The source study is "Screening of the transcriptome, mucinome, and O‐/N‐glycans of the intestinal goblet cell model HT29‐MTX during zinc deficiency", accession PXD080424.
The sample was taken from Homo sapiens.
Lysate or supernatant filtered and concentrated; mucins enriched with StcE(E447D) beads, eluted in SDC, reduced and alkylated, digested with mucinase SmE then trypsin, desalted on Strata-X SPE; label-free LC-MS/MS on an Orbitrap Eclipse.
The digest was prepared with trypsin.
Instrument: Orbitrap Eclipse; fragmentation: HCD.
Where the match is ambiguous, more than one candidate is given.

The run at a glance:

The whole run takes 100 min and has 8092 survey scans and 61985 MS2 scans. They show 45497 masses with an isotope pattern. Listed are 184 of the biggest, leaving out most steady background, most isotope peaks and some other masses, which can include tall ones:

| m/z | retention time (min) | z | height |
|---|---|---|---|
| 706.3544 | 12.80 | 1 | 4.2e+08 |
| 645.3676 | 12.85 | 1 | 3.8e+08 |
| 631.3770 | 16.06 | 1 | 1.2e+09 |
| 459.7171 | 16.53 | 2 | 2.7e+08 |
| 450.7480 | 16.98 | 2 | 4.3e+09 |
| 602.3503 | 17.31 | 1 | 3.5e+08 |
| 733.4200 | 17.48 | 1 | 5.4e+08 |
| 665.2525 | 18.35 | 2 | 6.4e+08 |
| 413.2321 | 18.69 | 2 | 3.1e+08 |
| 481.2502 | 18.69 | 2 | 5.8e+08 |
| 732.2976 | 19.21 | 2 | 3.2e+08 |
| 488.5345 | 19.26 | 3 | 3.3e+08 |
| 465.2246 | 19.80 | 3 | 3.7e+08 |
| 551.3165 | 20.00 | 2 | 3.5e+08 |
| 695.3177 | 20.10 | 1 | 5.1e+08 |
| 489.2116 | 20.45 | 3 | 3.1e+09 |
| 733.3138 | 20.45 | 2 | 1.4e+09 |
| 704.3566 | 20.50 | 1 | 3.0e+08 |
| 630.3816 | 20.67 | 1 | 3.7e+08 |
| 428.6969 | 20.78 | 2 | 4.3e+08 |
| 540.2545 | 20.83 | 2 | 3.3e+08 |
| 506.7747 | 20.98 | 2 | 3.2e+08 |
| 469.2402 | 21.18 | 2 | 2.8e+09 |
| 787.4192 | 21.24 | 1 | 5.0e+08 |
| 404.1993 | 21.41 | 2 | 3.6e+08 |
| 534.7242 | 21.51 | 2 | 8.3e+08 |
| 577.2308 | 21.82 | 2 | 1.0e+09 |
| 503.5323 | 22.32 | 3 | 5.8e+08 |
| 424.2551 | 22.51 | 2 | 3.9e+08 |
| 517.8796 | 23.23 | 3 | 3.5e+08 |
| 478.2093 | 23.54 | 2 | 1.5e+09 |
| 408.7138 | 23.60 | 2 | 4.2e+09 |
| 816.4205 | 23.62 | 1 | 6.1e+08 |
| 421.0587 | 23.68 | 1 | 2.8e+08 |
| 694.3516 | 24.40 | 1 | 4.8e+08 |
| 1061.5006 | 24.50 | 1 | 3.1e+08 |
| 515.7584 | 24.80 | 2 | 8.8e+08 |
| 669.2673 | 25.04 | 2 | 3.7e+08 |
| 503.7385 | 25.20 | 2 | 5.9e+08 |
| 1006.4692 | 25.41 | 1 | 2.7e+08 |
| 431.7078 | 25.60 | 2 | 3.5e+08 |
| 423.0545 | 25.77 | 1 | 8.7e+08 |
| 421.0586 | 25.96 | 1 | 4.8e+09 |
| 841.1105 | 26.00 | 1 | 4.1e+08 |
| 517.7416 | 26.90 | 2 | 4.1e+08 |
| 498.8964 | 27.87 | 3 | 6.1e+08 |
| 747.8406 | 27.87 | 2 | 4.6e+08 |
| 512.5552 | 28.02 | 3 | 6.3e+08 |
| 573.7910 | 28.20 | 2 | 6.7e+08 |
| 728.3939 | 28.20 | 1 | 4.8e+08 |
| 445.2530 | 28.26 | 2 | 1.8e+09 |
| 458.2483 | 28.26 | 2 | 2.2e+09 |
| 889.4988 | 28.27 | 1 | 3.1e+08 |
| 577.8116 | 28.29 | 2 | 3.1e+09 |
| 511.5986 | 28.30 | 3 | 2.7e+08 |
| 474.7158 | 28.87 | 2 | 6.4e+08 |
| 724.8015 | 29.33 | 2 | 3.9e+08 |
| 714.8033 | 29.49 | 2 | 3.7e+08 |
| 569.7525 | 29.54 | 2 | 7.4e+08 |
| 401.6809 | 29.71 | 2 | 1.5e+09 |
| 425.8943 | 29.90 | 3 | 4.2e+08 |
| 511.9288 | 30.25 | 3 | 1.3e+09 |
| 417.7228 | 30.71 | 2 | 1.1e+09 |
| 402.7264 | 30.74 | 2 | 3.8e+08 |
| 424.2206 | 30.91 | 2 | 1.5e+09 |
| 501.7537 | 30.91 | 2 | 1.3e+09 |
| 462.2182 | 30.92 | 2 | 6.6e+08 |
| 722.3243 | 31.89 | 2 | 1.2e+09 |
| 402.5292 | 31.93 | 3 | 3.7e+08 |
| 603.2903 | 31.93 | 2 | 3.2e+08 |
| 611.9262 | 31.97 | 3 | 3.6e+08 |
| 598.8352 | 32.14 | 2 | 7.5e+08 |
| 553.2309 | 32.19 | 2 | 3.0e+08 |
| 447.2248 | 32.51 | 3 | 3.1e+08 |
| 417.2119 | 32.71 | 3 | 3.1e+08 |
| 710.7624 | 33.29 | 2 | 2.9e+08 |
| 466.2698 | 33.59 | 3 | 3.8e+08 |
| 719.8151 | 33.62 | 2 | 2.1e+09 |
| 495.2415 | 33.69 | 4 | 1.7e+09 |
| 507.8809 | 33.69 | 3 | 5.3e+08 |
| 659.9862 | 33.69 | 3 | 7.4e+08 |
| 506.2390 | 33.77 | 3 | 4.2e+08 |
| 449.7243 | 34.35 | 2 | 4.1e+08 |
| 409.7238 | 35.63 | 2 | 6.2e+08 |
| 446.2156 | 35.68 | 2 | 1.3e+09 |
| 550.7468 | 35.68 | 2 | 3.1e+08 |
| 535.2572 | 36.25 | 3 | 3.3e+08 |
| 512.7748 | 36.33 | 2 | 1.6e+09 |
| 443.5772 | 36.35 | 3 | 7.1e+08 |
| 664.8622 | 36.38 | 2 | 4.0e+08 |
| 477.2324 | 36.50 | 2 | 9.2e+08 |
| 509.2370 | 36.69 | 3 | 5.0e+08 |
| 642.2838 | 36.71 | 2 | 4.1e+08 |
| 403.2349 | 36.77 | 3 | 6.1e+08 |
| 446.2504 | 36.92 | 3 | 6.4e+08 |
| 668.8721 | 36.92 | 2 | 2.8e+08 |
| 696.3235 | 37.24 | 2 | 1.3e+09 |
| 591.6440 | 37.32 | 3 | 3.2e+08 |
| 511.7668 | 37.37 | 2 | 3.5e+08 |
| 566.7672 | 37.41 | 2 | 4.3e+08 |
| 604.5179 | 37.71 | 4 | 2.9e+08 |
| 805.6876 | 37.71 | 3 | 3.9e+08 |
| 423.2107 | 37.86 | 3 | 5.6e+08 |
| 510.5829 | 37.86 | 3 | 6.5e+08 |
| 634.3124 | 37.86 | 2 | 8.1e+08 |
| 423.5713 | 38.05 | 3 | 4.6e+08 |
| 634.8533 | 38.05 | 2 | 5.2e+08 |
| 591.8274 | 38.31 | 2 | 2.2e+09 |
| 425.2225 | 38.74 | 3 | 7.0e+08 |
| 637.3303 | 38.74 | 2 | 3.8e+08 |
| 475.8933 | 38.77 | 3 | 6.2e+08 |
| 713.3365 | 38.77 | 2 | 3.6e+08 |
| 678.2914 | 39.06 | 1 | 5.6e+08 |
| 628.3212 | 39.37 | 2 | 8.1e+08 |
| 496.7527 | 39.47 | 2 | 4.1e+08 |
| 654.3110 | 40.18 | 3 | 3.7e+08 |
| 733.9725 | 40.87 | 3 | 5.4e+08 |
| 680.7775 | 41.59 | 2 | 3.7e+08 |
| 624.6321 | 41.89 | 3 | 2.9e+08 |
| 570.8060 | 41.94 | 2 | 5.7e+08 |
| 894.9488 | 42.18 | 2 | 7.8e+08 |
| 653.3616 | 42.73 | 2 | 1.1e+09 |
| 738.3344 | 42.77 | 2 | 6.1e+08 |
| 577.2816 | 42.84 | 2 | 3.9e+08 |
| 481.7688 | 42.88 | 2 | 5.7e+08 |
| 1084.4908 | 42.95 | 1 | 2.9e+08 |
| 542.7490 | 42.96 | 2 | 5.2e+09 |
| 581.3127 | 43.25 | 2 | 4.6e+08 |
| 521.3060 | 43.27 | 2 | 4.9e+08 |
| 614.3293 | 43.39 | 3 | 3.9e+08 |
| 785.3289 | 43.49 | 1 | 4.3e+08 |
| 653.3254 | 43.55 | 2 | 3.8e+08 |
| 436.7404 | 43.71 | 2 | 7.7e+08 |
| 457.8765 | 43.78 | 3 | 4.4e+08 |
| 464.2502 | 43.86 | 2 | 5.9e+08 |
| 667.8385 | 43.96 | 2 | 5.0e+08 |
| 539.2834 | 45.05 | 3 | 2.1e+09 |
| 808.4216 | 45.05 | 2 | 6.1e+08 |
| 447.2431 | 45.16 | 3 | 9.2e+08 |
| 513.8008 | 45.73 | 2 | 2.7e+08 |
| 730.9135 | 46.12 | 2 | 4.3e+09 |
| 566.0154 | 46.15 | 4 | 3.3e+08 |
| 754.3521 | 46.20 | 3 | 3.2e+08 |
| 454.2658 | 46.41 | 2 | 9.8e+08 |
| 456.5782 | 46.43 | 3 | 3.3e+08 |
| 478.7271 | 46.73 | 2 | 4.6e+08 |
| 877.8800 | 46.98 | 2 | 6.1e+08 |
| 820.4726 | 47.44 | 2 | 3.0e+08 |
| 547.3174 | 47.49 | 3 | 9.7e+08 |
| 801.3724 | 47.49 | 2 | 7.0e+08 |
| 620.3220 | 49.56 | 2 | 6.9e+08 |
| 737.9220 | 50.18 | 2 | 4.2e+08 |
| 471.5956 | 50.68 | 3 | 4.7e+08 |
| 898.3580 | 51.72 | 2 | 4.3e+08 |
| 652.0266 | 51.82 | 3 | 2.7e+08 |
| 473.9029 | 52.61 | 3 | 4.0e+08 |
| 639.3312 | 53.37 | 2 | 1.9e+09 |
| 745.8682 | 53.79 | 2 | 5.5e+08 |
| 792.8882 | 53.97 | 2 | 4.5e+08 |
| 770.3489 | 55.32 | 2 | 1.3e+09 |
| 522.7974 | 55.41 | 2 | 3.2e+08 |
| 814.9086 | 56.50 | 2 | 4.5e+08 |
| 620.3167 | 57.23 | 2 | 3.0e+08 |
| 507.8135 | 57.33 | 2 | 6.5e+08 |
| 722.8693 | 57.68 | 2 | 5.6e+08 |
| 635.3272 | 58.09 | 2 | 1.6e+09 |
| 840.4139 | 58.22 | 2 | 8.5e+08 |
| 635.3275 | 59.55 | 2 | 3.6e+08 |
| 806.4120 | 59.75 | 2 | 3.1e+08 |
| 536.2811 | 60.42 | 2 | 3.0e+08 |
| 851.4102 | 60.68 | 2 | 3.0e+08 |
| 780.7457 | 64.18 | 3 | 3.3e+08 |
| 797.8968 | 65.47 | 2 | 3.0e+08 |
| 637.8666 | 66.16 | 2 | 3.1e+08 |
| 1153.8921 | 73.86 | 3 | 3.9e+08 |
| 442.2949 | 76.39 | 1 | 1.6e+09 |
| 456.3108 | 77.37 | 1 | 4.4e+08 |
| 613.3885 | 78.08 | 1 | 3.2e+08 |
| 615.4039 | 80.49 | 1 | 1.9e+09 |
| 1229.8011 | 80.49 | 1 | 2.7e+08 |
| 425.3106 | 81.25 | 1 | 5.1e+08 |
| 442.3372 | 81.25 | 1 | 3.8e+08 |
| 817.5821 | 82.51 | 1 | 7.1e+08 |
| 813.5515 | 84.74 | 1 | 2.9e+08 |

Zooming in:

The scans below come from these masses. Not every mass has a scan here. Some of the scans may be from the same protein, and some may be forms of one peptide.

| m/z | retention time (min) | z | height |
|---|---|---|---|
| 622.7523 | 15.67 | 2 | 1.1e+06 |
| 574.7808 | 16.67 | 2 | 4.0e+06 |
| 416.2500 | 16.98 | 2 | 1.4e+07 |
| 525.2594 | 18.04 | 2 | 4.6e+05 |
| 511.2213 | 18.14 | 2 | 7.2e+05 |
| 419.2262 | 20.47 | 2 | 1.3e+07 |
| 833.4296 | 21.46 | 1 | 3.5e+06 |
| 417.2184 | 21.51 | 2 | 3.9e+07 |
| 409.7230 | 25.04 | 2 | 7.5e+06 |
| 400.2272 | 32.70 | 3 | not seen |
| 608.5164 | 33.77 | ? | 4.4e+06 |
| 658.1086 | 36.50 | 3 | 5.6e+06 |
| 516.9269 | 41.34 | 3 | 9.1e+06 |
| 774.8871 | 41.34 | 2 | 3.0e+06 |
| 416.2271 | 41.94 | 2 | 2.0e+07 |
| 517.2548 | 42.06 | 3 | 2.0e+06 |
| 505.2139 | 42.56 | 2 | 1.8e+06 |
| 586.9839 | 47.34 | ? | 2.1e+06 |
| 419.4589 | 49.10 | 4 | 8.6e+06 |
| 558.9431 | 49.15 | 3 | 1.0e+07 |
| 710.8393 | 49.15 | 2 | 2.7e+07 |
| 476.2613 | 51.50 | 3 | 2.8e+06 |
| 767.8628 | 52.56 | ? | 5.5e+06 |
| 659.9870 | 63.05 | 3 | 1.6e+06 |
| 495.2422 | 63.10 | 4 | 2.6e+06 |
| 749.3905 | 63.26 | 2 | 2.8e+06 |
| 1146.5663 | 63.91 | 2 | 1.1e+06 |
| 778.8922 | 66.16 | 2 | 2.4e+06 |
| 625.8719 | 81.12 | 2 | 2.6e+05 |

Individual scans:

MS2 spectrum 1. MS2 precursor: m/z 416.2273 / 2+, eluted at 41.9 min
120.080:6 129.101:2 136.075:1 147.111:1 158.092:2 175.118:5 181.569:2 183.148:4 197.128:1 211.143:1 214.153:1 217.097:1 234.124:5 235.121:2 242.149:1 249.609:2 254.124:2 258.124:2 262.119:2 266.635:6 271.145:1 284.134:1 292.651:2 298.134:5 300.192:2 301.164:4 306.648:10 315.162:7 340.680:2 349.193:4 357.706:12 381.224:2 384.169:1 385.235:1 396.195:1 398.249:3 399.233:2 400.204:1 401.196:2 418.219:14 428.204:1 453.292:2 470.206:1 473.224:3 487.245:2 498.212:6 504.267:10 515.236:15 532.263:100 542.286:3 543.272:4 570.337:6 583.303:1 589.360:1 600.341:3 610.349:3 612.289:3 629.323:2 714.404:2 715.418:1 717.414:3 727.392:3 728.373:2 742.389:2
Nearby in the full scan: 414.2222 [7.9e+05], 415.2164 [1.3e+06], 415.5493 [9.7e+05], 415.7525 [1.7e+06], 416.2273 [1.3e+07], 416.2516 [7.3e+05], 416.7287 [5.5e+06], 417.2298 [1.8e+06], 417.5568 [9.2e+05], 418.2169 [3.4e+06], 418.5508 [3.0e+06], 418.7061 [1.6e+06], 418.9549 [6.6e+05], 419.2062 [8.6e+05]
Assignment: NFRNPLA (confidence 99%)
Protein: Alpha-enolase (ENO1, P06733)
Fragment annotation: imm. F = 120.080 | int PL-CO = 183.148 | int PL = 211.143 | a2 = 234.124 | b4-NH3^2 = 258.124 | b2 = 262.119 | b4^2 = 266.635 | y3 = 300.192 | b5-NH3^2 = 306.648 | b5^2 = 315.162 | b3-NH3 = 401.196 | b3 = 418.219 | a4 = 504.267 | b4-NH3 = 515.236 | b4 = 532.263 | y5 = 570.337 | b5-NH3 = 612.289

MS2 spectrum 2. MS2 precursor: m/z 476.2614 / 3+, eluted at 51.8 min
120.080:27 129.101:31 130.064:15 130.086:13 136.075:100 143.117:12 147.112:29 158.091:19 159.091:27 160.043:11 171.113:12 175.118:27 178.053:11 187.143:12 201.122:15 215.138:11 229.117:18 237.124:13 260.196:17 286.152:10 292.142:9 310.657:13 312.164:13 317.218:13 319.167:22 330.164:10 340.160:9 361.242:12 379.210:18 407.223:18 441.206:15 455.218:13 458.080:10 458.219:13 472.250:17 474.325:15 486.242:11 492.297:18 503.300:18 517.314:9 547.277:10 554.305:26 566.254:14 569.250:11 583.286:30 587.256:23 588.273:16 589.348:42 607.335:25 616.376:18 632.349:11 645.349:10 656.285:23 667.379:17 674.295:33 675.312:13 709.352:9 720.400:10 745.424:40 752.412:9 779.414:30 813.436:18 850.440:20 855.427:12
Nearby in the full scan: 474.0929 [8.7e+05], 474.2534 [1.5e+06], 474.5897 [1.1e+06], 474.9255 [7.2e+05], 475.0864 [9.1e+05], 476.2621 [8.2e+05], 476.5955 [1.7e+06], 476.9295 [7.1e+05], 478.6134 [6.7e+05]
Assignment: KDPNQVELWGLK (confidence 99%)
Protein: Kunitz-type protease inhibitor 1 (SPINT1, O43278)
Fragment annotation: y1-H2O = 129.101 | y1-NH3 = 130.086 | y1 = 147.112 | imm. W = 159.091 | y2 = 260.196 | b5^2 = 292.142 | y3 = 317.218 | int PNQ = 340.160 | b4 = 455.218 | y4 = 503.300 | b9-NH3^2 = 547.277 | b5-NH3 = 566.254 | b5 = 583.286 | y5 = 616.376 | y6 = 745.424

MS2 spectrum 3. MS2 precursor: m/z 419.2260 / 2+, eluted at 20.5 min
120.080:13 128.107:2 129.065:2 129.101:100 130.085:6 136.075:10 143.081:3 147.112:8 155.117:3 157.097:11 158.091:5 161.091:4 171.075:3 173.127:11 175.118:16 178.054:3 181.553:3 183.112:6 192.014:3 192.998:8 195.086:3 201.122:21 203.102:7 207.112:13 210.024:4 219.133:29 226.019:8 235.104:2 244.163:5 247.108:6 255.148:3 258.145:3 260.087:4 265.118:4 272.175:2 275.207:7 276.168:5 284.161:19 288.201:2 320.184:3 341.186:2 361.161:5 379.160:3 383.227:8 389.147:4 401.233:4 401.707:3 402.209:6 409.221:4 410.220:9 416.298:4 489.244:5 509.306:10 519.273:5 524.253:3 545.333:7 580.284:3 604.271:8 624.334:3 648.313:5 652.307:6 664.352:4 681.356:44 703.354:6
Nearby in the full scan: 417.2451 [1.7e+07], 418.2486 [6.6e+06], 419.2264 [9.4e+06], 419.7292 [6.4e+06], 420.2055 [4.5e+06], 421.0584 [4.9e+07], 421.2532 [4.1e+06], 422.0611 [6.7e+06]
Assignment: GVGDSFKK (confidence 98%)
Protein: Hypoxia up-regulated protein 1 (HYOU1, Q9Y4L1)
Fragment annotation: imm. F = 120.080 | a2 = 129.101 | y1-NH3 = 130.085 | y1 = 147.112 | b2 = 157.097 | int GDS = 260.087 | y2 = 275.207 | int FK = 276.168 | precursor-H2O^2 = 410.220 | y4 = 509.306 | y5 = 624.334 | y6 = 681.356

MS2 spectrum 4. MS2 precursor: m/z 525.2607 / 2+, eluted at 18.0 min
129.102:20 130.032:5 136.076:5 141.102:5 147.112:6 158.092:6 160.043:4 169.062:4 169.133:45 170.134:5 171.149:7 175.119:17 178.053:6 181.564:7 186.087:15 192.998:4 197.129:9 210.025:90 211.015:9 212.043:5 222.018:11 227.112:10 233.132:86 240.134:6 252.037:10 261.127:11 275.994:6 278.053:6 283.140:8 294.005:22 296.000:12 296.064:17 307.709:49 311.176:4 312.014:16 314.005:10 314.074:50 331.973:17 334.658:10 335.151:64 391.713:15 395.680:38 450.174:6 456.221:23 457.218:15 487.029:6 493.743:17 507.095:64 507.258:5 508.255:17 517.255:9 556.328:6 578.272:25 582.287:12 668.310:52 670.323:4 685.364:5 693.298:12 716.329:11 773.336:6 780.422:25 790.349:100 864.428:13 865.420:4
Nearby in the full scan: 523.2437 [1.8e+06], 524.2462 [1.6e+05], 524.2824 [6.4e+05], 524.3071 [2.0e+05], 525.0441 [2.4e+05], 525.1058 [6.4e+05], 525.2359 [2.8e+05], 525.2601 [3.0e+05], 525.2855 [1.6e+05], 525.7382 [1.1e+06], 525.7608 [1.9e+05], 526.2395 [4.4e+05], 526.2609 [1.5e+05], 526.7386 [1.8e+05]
Assignment: ANPVPDGHSR (confidence 50%)
Protein: Endothelin-converting enzyme 1 (ECE1, P42892), if the peptide is right
Fragment annotation: a2 = 158.092 | b2-NH3 = 169.062 | y1 = 175.119 | b2 = 186.087 | b3 = 283.140 | y6^2 = 334.658 | y6 = 668.310 | y8 = 864.428
Probable co-eluting peptide: M[+15.9949]LPDKDC[+57.0215]R [z=2] - b2 = 261.127 | y2 = 335.151 | y3 = 450.174 | y4 = 578.272 | y5 = 693.298 | b6 = 716.329 | y6 = 790.349

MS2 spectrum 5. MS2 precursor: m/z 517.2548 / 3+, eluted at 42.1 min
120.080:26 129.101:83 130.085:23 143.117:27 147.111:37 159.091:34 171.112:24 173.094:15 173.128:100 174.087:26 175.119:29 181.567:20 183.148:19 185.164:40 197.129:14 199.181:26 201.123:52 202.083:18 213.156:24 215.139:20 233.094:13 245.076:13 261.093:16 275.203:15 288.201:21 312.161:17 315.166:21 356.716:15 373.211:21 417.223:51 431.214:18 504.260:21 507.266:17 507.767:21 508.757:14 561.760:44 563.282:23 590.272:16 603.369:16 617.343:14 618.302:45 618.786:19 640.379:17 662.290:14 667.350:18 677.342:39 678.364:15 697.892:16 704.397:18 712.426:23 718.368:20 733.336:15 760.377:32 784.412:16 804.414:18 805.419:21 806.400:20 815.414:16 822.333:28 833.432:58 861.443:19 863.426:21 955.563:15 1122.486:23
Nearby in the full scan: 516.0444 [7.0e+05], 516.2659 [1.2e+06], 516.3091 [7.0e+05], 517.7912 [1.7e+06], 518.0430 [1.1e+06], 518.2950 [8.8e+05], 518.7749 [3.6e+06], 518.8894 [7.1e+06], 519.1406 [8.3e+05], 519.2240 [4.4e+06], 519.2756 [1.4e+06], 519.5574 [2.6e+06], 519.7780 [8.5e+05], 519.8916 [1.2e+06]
Assignment: NSLLN[+0.9840]GSWGSEEKK (confidence 95%)
Protein: Galectin-4 (LGALS4, P56470)
Fragment annotation: y1-H2O = 129.101 | y1-NH3 = 130.085 | y1 = 147.111 | imm. W = 159.091 | a2 = 174.087 | b2 = 202.083 | y2 = 275.203 | b3 = 315.166 | y10^2 = 561.760 | y11^2 = 618.302 | y6 = 677.342 | y13^2 = 718.368 | y7 = 863.426 | y10 = 1122.486

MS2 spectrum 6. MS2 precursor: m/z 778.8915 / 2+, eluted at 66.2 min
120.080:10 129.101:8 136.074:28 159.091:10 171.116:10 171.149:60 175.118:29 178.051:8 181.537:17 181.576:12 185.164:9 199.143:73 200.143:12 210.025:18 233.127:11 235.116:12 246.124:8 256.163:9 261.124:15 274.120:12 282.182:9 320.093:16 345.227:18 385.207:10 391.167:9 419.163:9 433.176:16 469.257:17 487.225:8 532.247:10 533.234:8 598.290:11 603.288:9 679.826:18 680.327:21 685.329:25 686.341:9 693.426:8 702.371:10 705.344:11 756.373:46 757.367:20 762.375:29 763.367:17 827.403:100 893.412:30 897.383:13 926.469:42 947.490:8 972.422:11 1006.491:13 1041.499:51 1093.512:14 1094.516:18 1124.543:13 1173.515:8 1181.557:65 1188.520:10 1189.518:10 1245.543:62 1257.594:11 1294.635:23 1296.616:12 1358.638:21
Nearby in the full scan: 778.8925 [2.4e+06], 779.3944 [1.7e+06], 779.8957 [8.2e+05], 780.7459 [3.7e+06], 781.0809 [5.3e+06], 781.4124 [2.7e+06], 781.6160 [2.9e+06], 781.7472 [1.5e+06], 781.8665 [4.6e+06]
Assignment: VVIGM[+15.9949]DVAASEFFR (confidence 99%)
Protein: Alpha-enolase (ENO1, P06733)
Fragment annotation: imm. F = 120.080 | a2 = 171.149 | y1 = 175.118 | b2 = 199.143 | int IGM[+15.9949]D = 433.176 | y3 = 469.257 | y4 = 598.290 | y12^2 = 679.826 | y12^2 13C = 680.327 | y5 = 685.329 | y6 = 756.373 | y7 = 827.403 | y8 = 926.469 | y9 = 1041.499 | y11-CH4SO = 1181.557 | y10 = 1188.520 | y10 13C = 1189.518 | y11 = 1245.543 | y12-CH4SO = 1294.635 | y12 = 1358.638

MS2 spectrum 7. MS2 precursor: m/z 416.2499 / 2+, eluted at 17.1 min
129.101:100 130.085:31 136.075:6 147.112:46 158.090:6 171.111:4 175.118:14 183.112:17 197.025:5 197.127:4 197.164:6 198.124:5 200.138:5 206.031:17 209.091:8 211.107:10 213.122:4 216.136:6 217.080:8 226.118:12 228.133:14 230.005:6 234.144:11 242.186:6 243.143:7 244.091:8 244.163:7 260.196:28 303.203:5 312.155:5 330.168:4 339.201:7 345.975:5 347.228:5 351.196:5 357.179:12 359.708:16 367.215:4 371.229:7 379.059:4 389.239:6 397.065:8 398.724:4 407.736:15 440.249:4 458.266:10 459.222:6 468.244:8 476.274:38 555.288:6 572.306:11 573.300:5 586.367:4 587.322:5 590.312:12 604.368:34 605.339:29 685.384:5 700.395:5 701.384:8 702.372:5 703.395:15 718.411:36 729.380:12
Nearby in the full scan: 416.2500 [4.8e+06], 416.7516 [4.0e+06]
Assignment: LNKSELK (confidence 90%)
Protein: Protein S100-A4 (S100A4, P26447)
Fragment annotation: y1-H2O = 129.101 | y1-NH3 = 130.085 | y1 = 147.112 | int KS-H2O = 198.124 | a2 = 200.138 | b2-NH3 = 211.107 | int KS = 216.136 | int SE = 217.080 | b2 = 228.133 | y2-H2O = 242.186 | int NK = 243.143 | y2 = 260.196 | int SEL-H2O = 312.155 | int SEL = 330.168 | b3-NH3 = 339.201 | y6-NH3^2 = 351.196 | y6^2 = 359.708 | y3-H2O = 371.229 | y3 = 389.239 | precursor-NH3^2 = 407.736 | y4-H2O = 458.266 | int NKSE = 459.222 | y4 = 476.274 | b5-NH3 = 555.288 | b5 = 572.306 | y5-H2O = 586.367 | y5 = 604.368 | b6 = 685.384 | y6-H2O = 700.395 | y6-NH3 = 701.384 | y6 = 718.411

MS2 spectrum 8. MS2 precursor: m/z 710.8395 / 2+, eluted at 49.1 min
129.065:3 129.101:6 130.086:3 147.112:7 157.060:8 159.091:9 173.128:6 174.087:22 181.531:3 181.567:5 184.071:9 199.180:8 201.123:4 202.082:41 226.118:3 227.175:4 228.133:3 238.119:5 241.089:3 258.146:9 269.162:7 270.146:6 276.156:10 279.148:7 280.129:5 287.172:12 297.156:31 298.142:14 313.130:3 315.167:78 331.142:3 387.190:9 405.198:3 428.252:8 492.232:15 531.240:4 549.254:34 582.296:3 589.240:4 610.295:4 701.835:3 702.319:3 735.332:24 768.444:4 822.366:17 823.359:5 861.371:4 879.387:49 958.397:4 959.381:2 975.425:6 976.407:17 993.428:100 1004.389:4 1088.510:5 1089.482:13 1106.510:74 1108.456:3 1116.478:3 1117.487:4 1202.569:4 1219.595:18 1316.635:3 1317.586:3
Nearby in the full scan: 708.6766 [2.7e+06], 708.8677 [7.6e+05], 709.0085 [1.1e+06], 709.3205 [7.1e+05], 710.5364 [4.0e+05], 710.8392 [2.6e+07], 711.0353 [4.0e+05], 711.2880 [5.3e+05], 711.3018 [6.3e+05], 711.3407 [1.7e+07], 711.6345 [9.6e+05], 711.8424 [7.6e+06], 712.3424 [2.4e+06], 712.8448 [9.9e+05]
Relative to scan 5, this peptide measures about 129.08 Da lighter. The peaks in common include that scan's b2, b3 and y1. Shifted by that mass: that scan's y10 to 993.428 (y9 here).
Assignment: NSLLNGSWGSEEK (confidence 99%)
Protein: Galectin-4 (LGALS4, P56470)
Fragment annotation: y1-H2O = 129.101 | y1-NH3 = 130.086 | y1 = 147.112 | imm. W = 159.091 | int SL-CO = 173.128 | a2 = 174.087 | b2-H2O = 184.071 | int LL-CO = 199.180 | int SL = 201.123 | b2 = 202.082 | int LL = 227.175 | int LN = 228.133 | y2-H2O = 258.146 | y2 = 276.156 | a3 = 287.172 | b3-H2O = 297.156 | b3-NH3 = 298.142 | int GSW-H2O = 313.130 | b3 = 315.167 | int GSW = 331.142 | y3-H2O = 387.190 | y3 = 405.198 | b4 = 428.252 | y4 = 492.232 | y5-H2O = 531.240 | y5 = 549.254 | b6-NH3 = 582.296 | y11^2 = 610.295 | precursor-H2O^2 = 701.835 | precursor-NH3^2 = 702.319 | y6 = 735.332 | y7 = 822.366 | y8-H2O = 861.371 | y8 = 879.387 | y9-H2O = 975.425 | y9-NH3 = 976.407 | y9 = 993.428 | y10-H2O = 1088.510 | y10-NH3 = 1089.482 | y10 = 1106.510 | y11-NH3 = 1202.569 | y11 = 1219.595

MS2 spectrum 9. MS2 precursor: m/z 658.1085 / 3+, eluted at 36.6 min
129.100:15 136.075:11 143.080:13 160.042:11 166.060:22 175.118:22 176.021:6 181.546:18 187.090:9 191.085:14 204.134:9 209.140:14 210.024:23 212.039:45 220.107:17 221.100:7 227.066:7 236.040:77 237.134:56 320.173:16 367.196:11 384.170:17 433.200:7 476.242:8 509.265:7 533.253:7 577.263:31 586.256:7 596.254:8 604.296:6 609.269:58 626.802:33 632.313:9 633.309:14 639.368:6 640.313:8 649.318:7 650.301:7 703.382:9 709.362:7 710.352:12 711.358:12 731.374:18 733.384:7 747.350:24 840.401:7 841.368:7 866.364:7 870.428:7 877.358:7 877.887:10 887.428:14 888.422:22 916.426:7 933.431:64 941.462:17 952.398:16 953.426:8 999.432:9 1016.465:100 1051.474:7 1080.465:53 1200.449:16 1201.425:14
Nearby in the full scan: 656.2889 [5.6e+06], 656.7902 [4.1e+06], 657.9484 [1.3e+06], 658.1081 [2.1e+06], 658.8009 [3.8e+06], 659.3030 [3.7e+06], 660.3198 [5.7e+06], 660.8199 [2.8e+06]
Assignment: unidentified

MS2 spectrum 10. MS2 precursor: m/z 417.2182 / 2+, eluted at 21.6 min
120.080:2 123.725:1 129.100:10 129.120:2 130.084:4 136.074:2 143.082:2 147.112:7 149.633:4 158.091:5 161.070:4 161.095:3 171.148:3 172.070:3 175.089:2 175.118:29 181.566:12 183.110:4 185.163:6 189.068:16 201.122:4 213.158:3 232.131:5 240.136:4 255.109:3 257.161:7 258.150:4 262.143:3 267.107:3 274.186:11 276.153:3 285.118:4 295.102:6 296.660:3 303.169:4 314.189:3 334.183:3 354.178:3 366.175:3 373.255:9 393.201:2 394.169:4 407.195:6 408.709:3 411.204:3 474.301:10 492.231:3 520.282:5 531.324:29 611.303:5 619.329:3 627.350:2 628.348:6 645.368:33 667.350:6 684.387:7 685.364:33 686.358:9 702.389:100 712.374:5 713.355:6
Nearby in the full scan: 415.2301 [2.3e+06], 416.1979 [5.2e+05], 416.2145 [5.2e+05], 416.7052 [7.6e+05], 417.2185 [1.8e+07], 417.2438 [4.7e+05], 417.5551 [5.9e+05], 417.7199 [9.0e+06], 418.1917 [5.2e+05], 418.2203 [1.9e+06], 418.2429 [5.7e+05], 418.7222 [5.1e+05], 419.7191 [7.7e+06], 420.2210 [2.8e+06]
Assignment: MGNGTVVR (confidence 99%)
Protein: Galectin-4 (LGALS4, P56470)
Fragment annotation: y1-NH3 = 158.091 | int GN = 172.070 | y1 = 175.118 | int TV-H2O = 183.110 | b2 = 189.068 | int TV = 201.122 | y2-NH3 = 257.161 | y2 = 274.186 | y3 = 373.255 | precursor-NH3^2 = 408.709 | y4 = 474.301 | y5 = 531.324 | y6-H2O = 627.350 | y6-NH3 = 628.348 | y6 = 645.368 | y7-NH3 = 685.364 | y7 = 702.389

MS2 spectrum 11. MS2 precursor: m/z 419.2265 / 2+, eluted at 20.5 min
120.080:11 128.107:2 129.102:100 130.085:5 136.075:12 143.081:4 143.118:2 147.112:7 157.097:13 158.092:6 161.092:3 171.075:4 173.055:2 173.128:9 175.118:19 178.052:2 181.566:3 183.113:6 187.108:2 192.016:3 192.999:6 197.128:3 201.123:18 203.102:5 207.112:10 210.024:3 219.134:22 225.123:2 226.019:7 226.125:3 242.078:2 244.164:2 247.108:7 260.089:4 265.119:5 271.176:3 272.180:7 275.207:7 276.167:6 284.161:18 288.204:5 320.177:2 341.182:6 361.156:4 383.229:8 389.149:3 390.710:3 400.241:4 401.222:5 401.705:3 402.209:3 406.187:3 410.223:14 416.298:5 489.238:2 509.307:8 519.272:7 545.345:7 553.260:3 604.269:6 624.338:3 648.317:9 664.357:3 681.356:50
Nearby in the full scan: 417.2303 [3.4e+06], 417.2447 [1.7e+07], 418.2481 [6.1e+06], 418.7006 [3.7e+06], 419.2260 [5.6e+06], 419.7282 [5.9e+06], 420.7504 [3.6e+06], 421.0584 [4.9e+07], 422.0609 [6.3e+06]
The same precursor as scan 3 and at about the same time. Shared peaks include scan 3's b2, y1, y2, y4, y5 and y6.
Assignment: GVGDSFKK (confidence 99%)
Protein: Hypoxia up-regulated protein 1 (HYOU1, Q9Y4L1)
Fragment annotation: imm. F = 120.080 | a2 = 129.102 | y1-NH3 = 130.085 | y1 = 147.112 | b2 = 157.097 | int GD = 173.055 | int GDS-H2O = 242.078 | int GDS = 260.089 | y2 = 275.207 | y6^2 = 341.182 | y7^2 = 390.710 | precursor-H2O^2 = 410.223 | y4 = 509.307 | y5 = 624.338 | y6 = 681.356

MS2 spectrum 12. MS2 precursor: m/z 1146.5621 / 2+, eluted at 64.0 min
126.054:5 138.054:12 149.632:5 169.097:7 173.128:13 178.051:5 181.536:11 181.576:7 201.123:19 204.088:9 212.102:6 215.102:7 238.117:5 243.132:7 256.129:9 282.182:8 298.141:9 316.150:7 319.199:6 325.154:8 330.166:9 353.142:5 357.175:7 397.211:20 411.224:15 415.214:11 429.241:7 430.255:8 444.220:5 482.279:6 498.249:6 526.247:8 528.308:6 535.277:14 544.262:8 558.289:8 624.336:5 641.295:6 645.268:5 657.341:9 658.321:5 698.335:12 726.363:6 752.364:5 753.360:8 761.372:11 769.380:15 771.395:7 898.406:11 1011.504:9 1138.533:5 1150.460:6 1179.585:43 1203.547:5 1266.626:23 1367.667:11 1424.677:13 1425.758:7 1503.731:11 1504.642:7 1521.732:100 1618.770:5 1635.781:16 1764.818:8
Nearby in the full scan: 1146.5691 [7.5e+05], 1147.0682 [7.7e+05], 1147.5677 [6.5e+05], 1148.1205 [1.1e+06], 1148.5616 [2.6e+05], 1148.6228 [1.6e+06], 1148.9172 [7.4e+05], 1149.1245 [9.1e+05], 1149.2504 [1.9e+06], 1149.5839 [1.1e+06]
Assignment: VDISLENPGTSPALEAYSETAK (confidence 99%)
Protein: Integrin alpha-2 (ITGA2, P17301)
Fragment annotation: int PA = 169.097 | y2-NH3 = 201.123 | int NP = 212.102 | b2 = 215.102 | int PGT-H2O = 238.117 | int LE = 243.132 | int PGT = 256.129 | int PAL = 282.182 | int DIS-H2O = 298.141 | int DIS = 316.150 | y3 = 319.199 | int SLE = 330.166 | int LEN = 357.175 | b4-H2O = 397.211 | int PALE = 411.224 | b4 = 415.214 | b5 = 528.308 | y5 = 535.277 | b6 = 657.341 | y6 = 698.335 | y15-H2O^2 = 752.364 | y15^2 = 761.372 | y7 = 769.380 | b7 = 771.395 | y8 = 898.406 | y9 = 1011.504 | y11 = 1179.585 | y12 = 1266.626 | y13 = 1367.667 | y14 = 1424.677 | y15-H2O = 1503.731 | y15 = 1521.732 | y16-NH3 = 1618.770 | y16 = 1635.781 | y17 = 1764.818

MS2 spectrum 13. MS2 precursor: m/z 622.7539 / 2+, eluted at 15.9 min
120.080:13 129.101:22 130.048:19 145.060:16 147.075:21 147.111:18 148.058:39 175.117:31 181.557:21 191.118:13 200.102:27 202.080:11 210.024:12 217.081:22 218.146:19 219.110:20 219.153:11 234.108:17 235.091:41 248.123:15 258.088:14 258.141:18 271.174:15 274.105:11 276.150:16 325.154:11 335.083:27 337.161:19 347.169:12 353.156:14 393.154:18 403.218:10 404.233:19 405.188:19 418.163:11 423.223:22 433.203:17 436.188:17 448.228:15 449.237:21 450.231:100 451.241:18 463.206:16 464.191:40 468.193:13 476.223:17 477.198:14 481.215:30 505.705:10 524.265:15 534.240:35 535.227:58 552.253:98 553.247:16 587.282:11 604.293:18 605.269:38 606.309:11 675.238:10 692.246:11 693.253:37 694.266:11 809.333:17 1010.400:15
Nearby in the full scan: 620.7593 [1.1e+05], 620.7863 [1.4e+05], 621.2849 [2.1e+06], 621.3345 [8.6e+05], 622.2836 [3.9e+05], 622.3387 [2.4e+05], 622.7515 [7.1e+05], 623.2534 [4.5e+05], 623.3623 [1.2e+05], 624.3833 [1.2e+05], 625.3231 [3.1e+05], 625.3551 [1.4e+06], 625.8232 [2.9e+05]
Assignment: QSHGAAPC[+57.0215]SGGSQ[+0.9840] (confidence 99%)
Protein: Protein S100-A7 (S100A7, P31151) (or a close relative)
Fragment annotation: y1-H2O = 130.048 | int SG = 145.060 | y1 = 148.058 | int GAA = 200.102 | int SGG = 202.080 | y2-H2O = 217.081 | y2 = 235.091 | int PC[+57.0215] = 258.088 | y3-H2O = 274.105 | b7^2 = 325.154 | int HGAA = 337.161 | b3 = 353.156 | b4-NH3 = 393.154 | y5-H2O = 418.163 | b5-H2O = 463.206 | b5-NH3 = 464.191 | b10-H2O^2 = 468.193 | b10^2 = 477.198 | b5 = 481.215 | b11^2 = 505.705 | b6-H2O = 534.240 | b6-NH3 = 535.227 | b6 = 552.253 | y7-H2O = 675.238 | y7 = 693.253 | b8 = 809.333 | b11 = 1010.400

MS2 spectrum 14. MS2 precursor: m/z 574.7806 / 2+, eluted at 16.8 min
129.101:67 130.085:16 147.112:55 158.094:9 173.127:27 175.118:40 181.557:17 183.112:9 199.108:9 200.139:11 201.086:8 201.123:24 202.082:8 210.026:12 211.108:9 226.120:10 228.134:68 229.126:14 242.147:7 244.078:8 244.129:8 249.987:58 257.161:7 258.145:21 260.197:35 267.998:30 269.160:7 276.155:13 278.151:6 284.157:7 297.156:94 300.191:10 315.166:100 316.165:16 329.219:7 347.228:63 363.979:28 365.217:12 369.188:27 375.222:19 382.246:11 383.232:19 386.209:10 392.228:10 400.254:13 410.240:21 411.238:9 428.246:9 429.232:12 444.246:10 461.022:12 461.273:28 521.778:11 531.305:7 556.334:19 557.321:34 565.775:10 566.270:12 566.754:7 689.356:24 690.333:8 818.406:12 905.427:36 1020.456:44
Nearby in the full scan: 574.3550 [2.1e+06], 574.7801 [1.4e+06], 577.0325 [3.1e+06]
Assignment: KDSETGENIR (confidence 90%)
Protein: Stress-70 protein, mitochondrial (HSPA9, P38646)
Fragment annotation: y1-NH3 = 158.094 | y1 = 175.118 | b2-H2O = 226.120 | b2 = 244.129 | precursor-H2O^2 = 565.775 | precursor-NH3^2 = 566.270 | y6 = 689.356 | y8 = 905.427 | y9 = 1020.456

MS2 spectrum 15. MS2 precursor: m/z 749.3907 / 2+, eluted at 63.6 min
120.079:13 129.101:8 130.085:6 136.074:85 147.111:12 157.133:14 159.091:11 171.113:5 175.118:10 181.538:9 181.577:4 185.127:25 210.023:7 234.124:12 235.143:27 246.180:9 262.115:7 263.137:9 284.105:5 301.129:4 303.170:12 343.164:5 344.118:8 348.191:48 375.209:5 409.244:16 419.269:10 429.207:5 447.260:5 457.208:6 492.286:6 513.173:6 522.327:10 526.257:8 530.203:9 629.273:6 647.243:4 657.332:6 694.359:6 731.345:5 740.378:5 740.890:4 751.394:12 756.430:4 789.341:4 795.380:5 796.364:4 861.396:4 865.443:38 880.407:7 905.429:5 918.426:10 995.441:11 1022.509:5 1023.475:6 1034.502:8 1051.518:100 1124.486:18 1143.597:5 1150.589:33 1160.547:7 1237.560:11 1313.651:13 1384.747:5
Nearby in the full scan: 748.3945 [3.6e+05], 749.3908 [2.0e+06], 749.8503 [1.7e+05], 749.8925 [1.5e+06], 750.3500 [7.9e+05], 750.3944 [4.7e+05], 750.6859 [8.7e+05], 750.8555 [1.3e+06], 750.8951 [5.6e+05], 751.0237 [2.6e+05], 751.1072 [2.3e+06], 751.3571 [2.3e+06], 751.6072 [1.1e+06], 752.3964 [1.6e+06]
Assignment: LAYVWNNDIYVK (confidence 99%)
Protein: Dipeptidyl peptidase 4 (DPP4, P27487)
Fragment annotation: y1-H2O = 129.101 | y1-NH3 = 130.085 | imm. Y = 136.074 | y1 = 147.111 | a2 = 157.133 | imm. W = 159.091 | b2 = 185.127 | int YV-CO = 235.143 | y2 = 246.180 | int YV = 263.137 | int WN = 301.129 | int NND = 344.118 | b3 = 348.191 | y3 = 409.244 | b4 = 447.260 | y4 = 522.327 | y8^2 = 526.257 | y10^2 = 657.332 | precursor-H2O^2 = 740.378 | y6 = 751.394 | y7 = 865.443 | y8-NH3 = 1034.502 | y8 = 1051.518 | y9 = 1150.589 | y10 = 1313.651

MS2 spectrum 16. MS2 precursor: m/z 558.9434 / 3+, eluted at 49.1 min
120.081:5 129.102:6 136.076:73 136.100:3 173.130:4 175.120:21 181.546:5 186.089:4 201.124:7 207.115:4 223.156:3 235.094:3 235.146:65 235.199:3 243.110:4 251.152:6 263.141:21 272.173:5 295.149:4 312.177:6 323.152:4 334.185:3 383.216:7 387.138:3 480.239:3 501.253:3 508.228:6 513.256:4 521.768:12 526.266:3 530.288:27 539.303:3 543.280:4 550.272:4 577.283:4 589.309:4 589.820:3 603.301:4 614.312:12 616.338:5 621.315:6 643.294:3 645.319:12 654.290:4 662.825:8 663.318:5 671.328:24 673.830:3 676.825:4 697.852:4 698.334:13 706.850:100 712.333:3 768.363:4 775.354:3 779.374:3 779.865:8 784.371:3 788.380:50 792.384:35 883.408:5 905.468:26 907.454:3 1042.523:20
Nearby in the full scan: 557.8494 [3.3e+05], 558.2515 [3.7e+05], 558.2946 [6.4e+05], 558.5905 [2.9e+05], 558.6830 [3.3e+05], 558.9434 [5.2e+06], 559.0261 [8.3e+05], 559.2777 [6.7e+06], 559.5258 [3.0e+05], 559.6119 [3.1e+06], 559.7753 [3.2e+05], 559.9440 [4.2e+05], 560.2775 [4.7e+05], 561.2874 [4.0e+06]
Assignment: VYANGQHLFDFAHR (confidence 99%)
Protein: Galectin-4 (LGALS4, P56470)
Fragment annotation: imm. F = 120.081 | imm. Y = 136.076 | y1 = 175.120 | int AN = 186.089 | int HL-CO = 223.156 | a2 = 235.146 | int ANG = 243.110 | int HL = 251.152 | b2 = 263.141 | y2-NH3 = 295.149 | y2 = 312.177 | y3 = 383.216 | y4-NH3 = 513.256 | y8^2 = 521.768 | y4 = 530.288 | y9-NH3^2 = 577.283 | y10^2 = 614.312 | y5 = 645.319 | y11-NH3^2 = 662.825 | y11^2 = 671.328 | y12-H2O^2 = 697.852 | y12-NH3^2 = 698.334 | y12^2 = 706.850 | y6-NH3 = 775.354 | y13-H2O^2 = 779.374 | y13-NH3^2 = 779.865 | y13^2 = 788.380 | y6 = 792.384 | y7 = 905.468 | y8 = 1042.523

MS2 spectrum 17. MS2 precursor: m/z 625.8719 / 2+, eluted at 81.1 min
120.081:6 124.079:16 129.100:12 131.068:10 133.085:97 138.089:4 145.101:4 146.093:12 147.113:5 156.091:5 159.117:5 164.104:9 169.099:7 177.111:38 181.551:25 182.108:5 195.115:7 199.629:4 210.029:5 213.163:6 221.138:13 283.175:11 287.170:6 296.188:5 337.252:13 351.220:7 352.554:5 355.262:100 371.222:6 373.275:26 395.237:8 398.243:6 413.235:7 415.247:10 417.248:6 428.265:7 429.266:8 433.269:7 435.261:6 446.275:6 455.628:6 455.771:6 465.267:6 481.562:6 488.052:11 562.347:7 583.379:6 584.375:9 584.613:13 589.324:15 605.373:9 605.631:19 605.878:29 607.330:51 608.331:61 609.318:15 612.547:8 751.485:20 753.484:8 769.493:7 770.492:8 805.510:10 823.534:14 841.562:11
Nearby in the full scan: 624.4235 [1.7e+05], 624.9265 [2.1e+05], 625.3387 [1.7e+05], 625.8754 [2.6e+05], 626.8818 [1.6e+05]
Assignment: no reliable match

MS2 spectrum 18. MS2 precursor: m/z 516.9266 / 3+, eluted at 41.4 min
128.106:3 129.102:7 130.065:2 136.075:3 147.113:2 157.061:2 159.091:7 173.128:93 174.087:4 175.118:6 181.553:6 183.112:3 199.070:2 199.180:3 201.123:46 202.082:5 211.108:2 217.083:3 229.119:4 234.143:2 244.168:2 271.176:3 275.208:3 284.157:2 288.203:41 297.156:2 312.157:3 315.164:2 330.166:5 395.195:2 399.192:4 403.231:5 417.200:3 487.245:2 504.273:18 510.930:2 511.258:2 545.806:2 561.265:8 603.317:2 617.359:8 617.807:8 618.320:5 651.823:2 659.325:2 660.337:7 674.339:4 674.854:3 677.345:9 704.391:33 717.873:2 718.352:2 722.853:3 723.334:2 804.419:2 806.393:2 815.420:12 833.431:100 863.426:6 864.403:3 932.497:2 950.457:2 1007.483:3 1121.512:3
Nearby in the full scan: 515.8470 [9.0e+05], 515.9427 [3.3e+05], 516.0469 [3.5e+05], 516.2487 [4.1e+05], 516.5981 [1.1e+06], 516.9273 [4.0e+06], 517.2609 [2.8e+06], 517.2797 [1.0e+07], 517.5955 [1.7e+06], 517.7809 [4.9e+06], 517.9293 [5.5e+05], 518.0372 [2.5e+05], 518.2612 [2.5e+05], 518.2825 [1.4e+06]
Relative to scan 5, this peptide measures about 0.98 Da lighter. Shared peaks include scan 5's b2, b3, y1, y2, y6 and y7. Shifted by that mass, divided by the ion's charge: that scan's y10 to 1121.512, y10^2 to 561.265, y11^2 to 617.807, y13^2 to 717.873.
Assignment: NSLLNGSWGSEEKK (confidence 90%)
Protein: Galectin-4 (LGALS4, P56470)
Fragment annotation: y1-H2O = 129.102 | y1 = 147.113 | imm. W = 159.091 | a2 = 174.087 | b2 = 202.082 | y2 = 275.208 | b3-H2O = 297.156 | b3 = 315.164 | precursor-H2O^3 = 510.930 | precursor-NH3^3 = 511.258 | y10^2 = 561.265 | y11^2 = 617.807 | y6 = 677.345 | y13^2 = 717.873 | y7 = 863.426 | y8 = 950.457 | y9 = 1007.483 | y10 = 1121.512

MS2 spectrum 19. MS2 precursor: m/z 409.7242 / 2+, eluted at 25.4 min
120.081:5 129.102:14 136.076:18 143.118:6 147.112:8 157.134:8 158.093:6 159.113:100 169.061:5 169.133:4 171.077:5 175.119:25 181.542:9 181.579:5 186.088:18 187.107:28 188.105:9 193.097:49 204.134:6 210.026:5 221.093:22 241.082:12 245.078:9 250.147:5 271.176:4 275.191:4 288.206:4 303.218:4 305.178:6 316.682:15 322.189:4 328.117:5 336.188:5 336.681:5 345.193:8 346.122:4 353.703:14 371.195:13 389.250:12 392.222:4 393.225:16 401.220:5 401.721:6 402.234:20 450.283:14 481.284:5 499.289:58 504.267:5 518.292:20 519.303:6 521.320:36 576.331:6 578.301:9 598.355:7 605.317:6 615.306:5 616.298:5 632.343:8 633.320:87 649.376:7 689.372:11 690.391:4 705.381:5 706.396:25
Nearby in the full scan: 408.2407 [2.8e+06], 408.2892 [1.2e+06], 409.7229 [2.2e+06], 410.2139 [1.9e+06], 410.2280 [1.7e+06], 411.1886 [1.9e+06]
Assignment: GYVPPTGK (confidence 99%)
Protein: Galectin-4 (LGALS4, P56470)
Fragment annotation: y1-H2O = 129.102 | imm. Y = 136.076 | y1 = 147.112 | y2-NH3 = 187.107 | a2 = 193.097 | y2 = 204.134 | b2 = 221.093 | y5^2 = 250.147 | y3 = 305.178 | y4 = 402.234 | y5-H2O = 481.284 | y5 = 499.289 | y6 = 598.355 | b6 = 615.306

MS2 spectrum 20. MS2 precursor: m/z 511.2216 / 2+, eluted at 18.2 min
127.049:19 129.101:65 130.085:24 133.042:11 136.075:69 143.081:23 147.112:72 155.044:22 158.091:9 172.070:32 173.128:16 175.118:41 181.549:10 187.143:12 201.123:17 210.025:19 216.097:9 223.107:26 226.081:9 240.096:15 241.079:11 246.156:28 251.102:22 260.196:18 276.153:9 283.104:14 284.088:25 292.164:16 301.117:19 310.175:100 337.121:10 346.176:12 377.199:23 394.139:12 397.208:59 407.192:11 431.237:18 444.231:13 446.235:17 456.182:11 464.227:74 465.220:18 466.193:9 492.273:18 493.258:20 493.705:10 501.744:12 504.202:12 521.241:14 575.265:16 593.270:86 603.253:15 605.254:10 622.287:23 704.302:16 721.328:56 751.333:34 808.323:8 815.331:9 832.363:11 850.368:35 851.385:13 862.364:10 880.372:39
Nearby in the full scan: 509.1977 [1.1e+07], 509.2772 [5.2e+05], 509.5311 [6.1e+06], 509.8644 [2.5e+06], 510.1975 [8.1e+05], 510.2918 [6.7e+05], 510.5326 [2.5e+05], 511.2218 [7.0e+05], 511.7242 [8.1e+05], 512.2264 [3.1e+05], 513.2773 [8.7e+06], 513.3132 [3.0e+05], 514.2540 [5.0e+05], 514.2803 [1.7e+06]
Assignment: GNEQESMAR (confidence 99%)
Protein: Signal recognition particle subunit SRP54 (SRP54, P61011)
Fragment annotation: b2-NH3 = 155.044 | y1-NH3 = 158.091 | b2 = 172.070 | y1 = 175.118 | y2 = 246.156 | b3-H2O = 283.104 | b3-NH3 = 284.088 | b3 = 301.117 | y3 = 377.199 | y4 = 464.227 | y5-H2O = 575.265 | y5 = 593.270 | y6-NH3 = 704.302 | y6 = 721.328 | y7-H2O = 832.363 | y7 = 850.368
Probable co-eluting peptide: AAEETNMEK [z=2] - b2 = 143.081 | y1 = 147.112 | y2 = 276.153 | y3 = 407.192 | y4 = 521.241 | y5 = 622.287 | y7 = 880.372

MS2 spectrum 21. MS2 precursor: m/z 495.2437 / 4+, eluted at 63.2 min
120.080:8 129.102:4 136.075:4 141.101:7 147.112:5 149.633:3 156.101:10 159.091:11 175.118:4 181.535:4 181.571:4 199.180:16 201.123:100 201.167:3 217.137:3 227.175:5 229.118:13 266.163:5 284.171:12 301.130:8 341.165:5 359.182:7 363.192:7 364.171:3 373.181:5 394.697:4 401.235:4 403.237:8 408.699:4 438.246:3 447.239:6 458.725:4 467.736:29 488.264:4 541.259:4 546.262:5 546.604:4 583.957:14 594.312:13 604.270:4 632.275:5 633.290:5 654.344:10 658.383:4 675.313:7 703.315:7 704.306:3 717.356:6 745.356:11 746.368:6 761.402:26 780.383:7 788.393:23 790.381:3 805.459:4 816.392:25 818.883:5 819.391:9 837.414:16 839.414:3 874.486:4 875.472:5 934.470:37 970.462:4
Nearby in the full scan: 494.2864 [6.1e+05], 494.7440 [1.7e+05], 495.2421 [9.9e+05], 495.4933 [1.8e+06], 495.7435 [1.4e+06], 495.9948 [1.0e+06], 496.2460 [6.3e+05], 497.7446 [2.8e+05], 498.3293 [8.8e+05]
Assignment: DIIMRPSC[+57.0215]APGWFYHK (confidence 99%)
Protein: Regenerating islet-derived protein 4 (REG4, Q9BYZ8)
Fragment annotation: imm. F = 120.080 | y1-H2O = 129.102 | imm. Y = 136.075 | y1 = 147.112 | imm. W = 159.091 | a2 = 201.123 | b2 = 229.118 | y2-H2O = 266.163 | y2 = 284.171 | int YH = 301.130 | int PGW = 341.165 | int IMR = 401.235 | y3 = 447.239 | y7^2 = 467.736 | y13^3 = 546.262 | y14^3 = 583.957 | y4 = 594.312 | y11^2 = 675.313 | y5 = 780.383 | y13^2 = 818.883 | y13^2 13C = 819.391 | y6 = 837.414 | y7 = 934.470

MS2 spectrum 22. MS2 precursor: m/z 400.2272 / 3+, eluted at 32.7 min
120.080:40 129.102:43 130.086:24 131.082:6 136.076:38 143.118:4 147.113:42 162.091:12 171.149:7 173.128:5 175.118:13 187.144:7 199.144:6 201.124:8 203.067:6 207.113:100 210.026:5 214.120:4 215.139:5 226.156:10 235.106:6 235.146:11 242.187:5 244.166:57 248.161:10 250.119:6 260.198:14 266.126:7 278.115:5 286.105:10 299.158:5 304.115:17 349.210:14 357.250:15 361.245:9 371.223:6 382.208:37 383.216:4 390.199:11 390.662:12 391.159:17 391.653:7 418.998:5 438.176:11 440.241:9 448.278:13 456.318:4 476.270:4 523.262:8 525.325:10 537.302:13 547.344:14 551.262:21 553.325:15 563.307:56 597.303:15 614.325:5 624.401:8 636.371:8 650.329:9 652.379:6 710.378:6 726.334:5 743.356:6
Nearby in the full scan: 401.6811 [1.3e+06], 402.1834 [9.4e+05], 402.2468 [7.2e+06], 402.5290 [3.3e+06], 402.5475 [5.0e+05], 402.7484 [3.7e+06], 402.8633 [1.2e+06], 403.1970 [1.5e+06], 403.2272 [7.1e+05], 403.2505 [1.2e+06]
Assignment: KLEENEVIPK (confidence 99%)
Protein: Syndecan-4 (SDC4, P31431)
Fragment annotation: y1-H2O = 129.102 | y1-NH3 = 130.086 | y1 = 147.113 | y2-H2O = 226.156 | b2 = 242.187 | y2 = 244.166 | y3 = 357.250 | y4 = 456.318 | b6-NH3 = 726.334 | b6 = 743.356
Probable co-eluting peptide: HQDGLVVVTTK [z=3] - y2 = 248.161 | b2 = 266.126 | y3 = 349.210 | b4 = 438.176 | y4 = 448.278 | y5 = 547.344 | b5 = 551.262 | b6 = 650.329

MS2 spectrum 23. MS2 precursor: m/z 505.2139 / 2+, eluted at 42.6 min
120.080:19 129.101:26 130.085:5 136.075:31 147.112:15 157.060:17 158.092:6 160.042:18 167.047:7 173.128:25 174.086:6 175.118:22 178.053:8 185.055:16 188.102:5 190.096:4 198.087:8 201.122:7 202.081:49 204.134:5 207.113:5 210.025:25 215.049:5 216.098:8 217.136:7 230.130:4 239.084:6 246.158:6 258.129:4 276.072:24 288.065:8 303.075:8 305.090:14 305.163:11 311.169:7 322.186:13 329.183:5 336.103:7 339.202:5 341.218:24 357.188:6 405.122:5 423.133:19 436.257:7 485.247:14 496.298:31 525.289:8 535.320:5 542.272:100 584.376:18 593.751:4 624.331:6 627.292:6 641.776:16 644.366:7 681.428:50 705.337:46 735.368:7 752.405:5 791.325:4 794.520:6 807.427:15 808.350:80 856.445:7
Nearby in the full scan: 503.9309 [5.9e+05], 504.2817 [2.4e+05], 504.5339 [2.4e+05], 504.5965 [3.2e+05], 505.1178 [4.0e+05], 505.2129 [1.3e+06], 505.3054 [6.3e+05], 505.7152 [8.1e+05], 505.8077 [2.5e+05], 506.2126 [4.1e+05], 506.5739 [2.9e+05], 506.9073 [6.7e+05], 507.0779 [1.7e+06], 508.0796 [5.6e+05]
Assignment: SNCYGYFR (confidence 99%)
Protein: Regenerating islet-derived protein 4 (REG4, Q9BYZ8)
Fragment annotation: imm. F = 120.080 | imm. Y = 136.075 | y1-NH3 = 158.092 | a2 = 174.086 | y1 = 175.118 | b2-NH3 = 185.055 | b2 = 202.081 | b3-NH3 = 288.065 | b3 = 305.090 | y2-NH3 = 305.163 | y2 = 322.186 | y3 = 485.247 | y4 = 542.272 | y5 = 705.337 | y6-NH3 = 791.325 | y6 = 808.350

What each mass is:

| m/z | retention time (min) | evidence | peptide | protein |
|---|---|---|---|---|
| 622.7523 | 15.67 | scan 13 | QSHGAAPC[+57.0215]SGGSQ[+0.9840] | S100A7 (or a close relative) |
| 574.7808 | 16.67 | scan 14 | KDSETGENIR | HSPA9 |
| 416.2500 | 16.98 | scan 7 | LNKSELK | S100A4 |
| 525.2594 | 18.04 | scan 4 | ANPVPDGHSR (only a guess) | ECE1, if the peptide is right |
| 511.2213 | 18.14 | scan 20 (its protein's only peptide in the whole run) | GNEQESMAR | SRP54 (rests on one peptide) |
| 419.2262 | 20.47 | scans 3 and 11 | GVGDSFKK | HYOU1 |
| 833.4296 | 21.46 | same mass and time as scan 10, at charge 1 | MGNGTVVR | LGALS4 |
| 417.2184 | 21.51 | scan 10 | MGNGTVVR | LGALS4 |
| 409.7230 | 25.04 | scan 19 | GYVPPTGK | LGALS4 |
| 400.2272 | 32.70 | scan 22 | KLEENEVIPK | SDC4 |
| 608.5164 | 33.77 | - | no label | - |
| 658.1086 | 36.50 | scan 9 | no label | - |
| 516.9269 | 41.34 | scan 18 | NSLLNGSWGSEEKK | LGALS4 |
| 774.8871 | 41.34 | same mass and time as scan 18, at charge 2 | NSLLNGSWGSEEKK | LGALS4 |
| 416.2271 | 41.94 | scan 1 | NFRNPLA | ENO1 |
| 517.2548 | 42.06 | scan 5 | NSLLN[+0.9840]GSWGSEEKK | LGALS4 |
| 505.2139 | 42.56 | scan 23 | SNCYGYFR | REG4 |
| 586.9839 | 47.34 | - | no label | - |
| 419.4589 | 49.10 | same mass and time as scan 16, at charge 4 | VYANGQHLFDFAHR | LGALS4 |
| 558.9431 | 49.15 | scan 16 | VYANGQHLFDFAHR | LGALS4 |
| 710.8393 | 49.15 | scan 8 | NSLLNGSWGSEEK | LGALS4 |
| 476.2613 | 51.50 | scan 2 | KDPNQVELWGLK | SPINT1 |
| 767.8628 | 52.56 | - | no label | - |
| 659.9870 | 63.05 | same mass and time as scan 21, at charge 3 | DIIMRPSC[+57.0215]APGWFYHK | REG4 |
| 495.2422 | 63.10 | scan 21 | DIIMRPSC[+57.0215]APGWFYHK | REG4 |
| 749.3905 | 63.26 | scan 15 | LAYVWNNDIYVK | DPP4 |
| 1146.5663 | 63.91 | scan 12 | VDISLENPGTSPALEAYSETAK | ITGA2 |
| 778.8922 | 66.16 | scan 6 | VVIGM[+15.9949]DVAASEFFR | ENO1 |
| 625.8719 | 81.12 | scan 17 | no label | - |

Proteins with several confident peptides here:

- Scans 1 and 6: 2 peptides of Alpha-enolase (ENO1, P06733). These scans cover residues 240-253 and 427-433 of its 434 residues.
- Scans 5, 8, 10, 16, 18 and 19: 5 peptides of Galectin-4 (LGALS4, P56470). These scans cover residues 212-219, 241-262 and 287-300 of its 323 residues.
- Scans 21 and 23: 2 peptides of Regenerating islet-derived protein 4 (REG4, Q9BYZ8). These scans cover residues 23-46 of its 158 residues.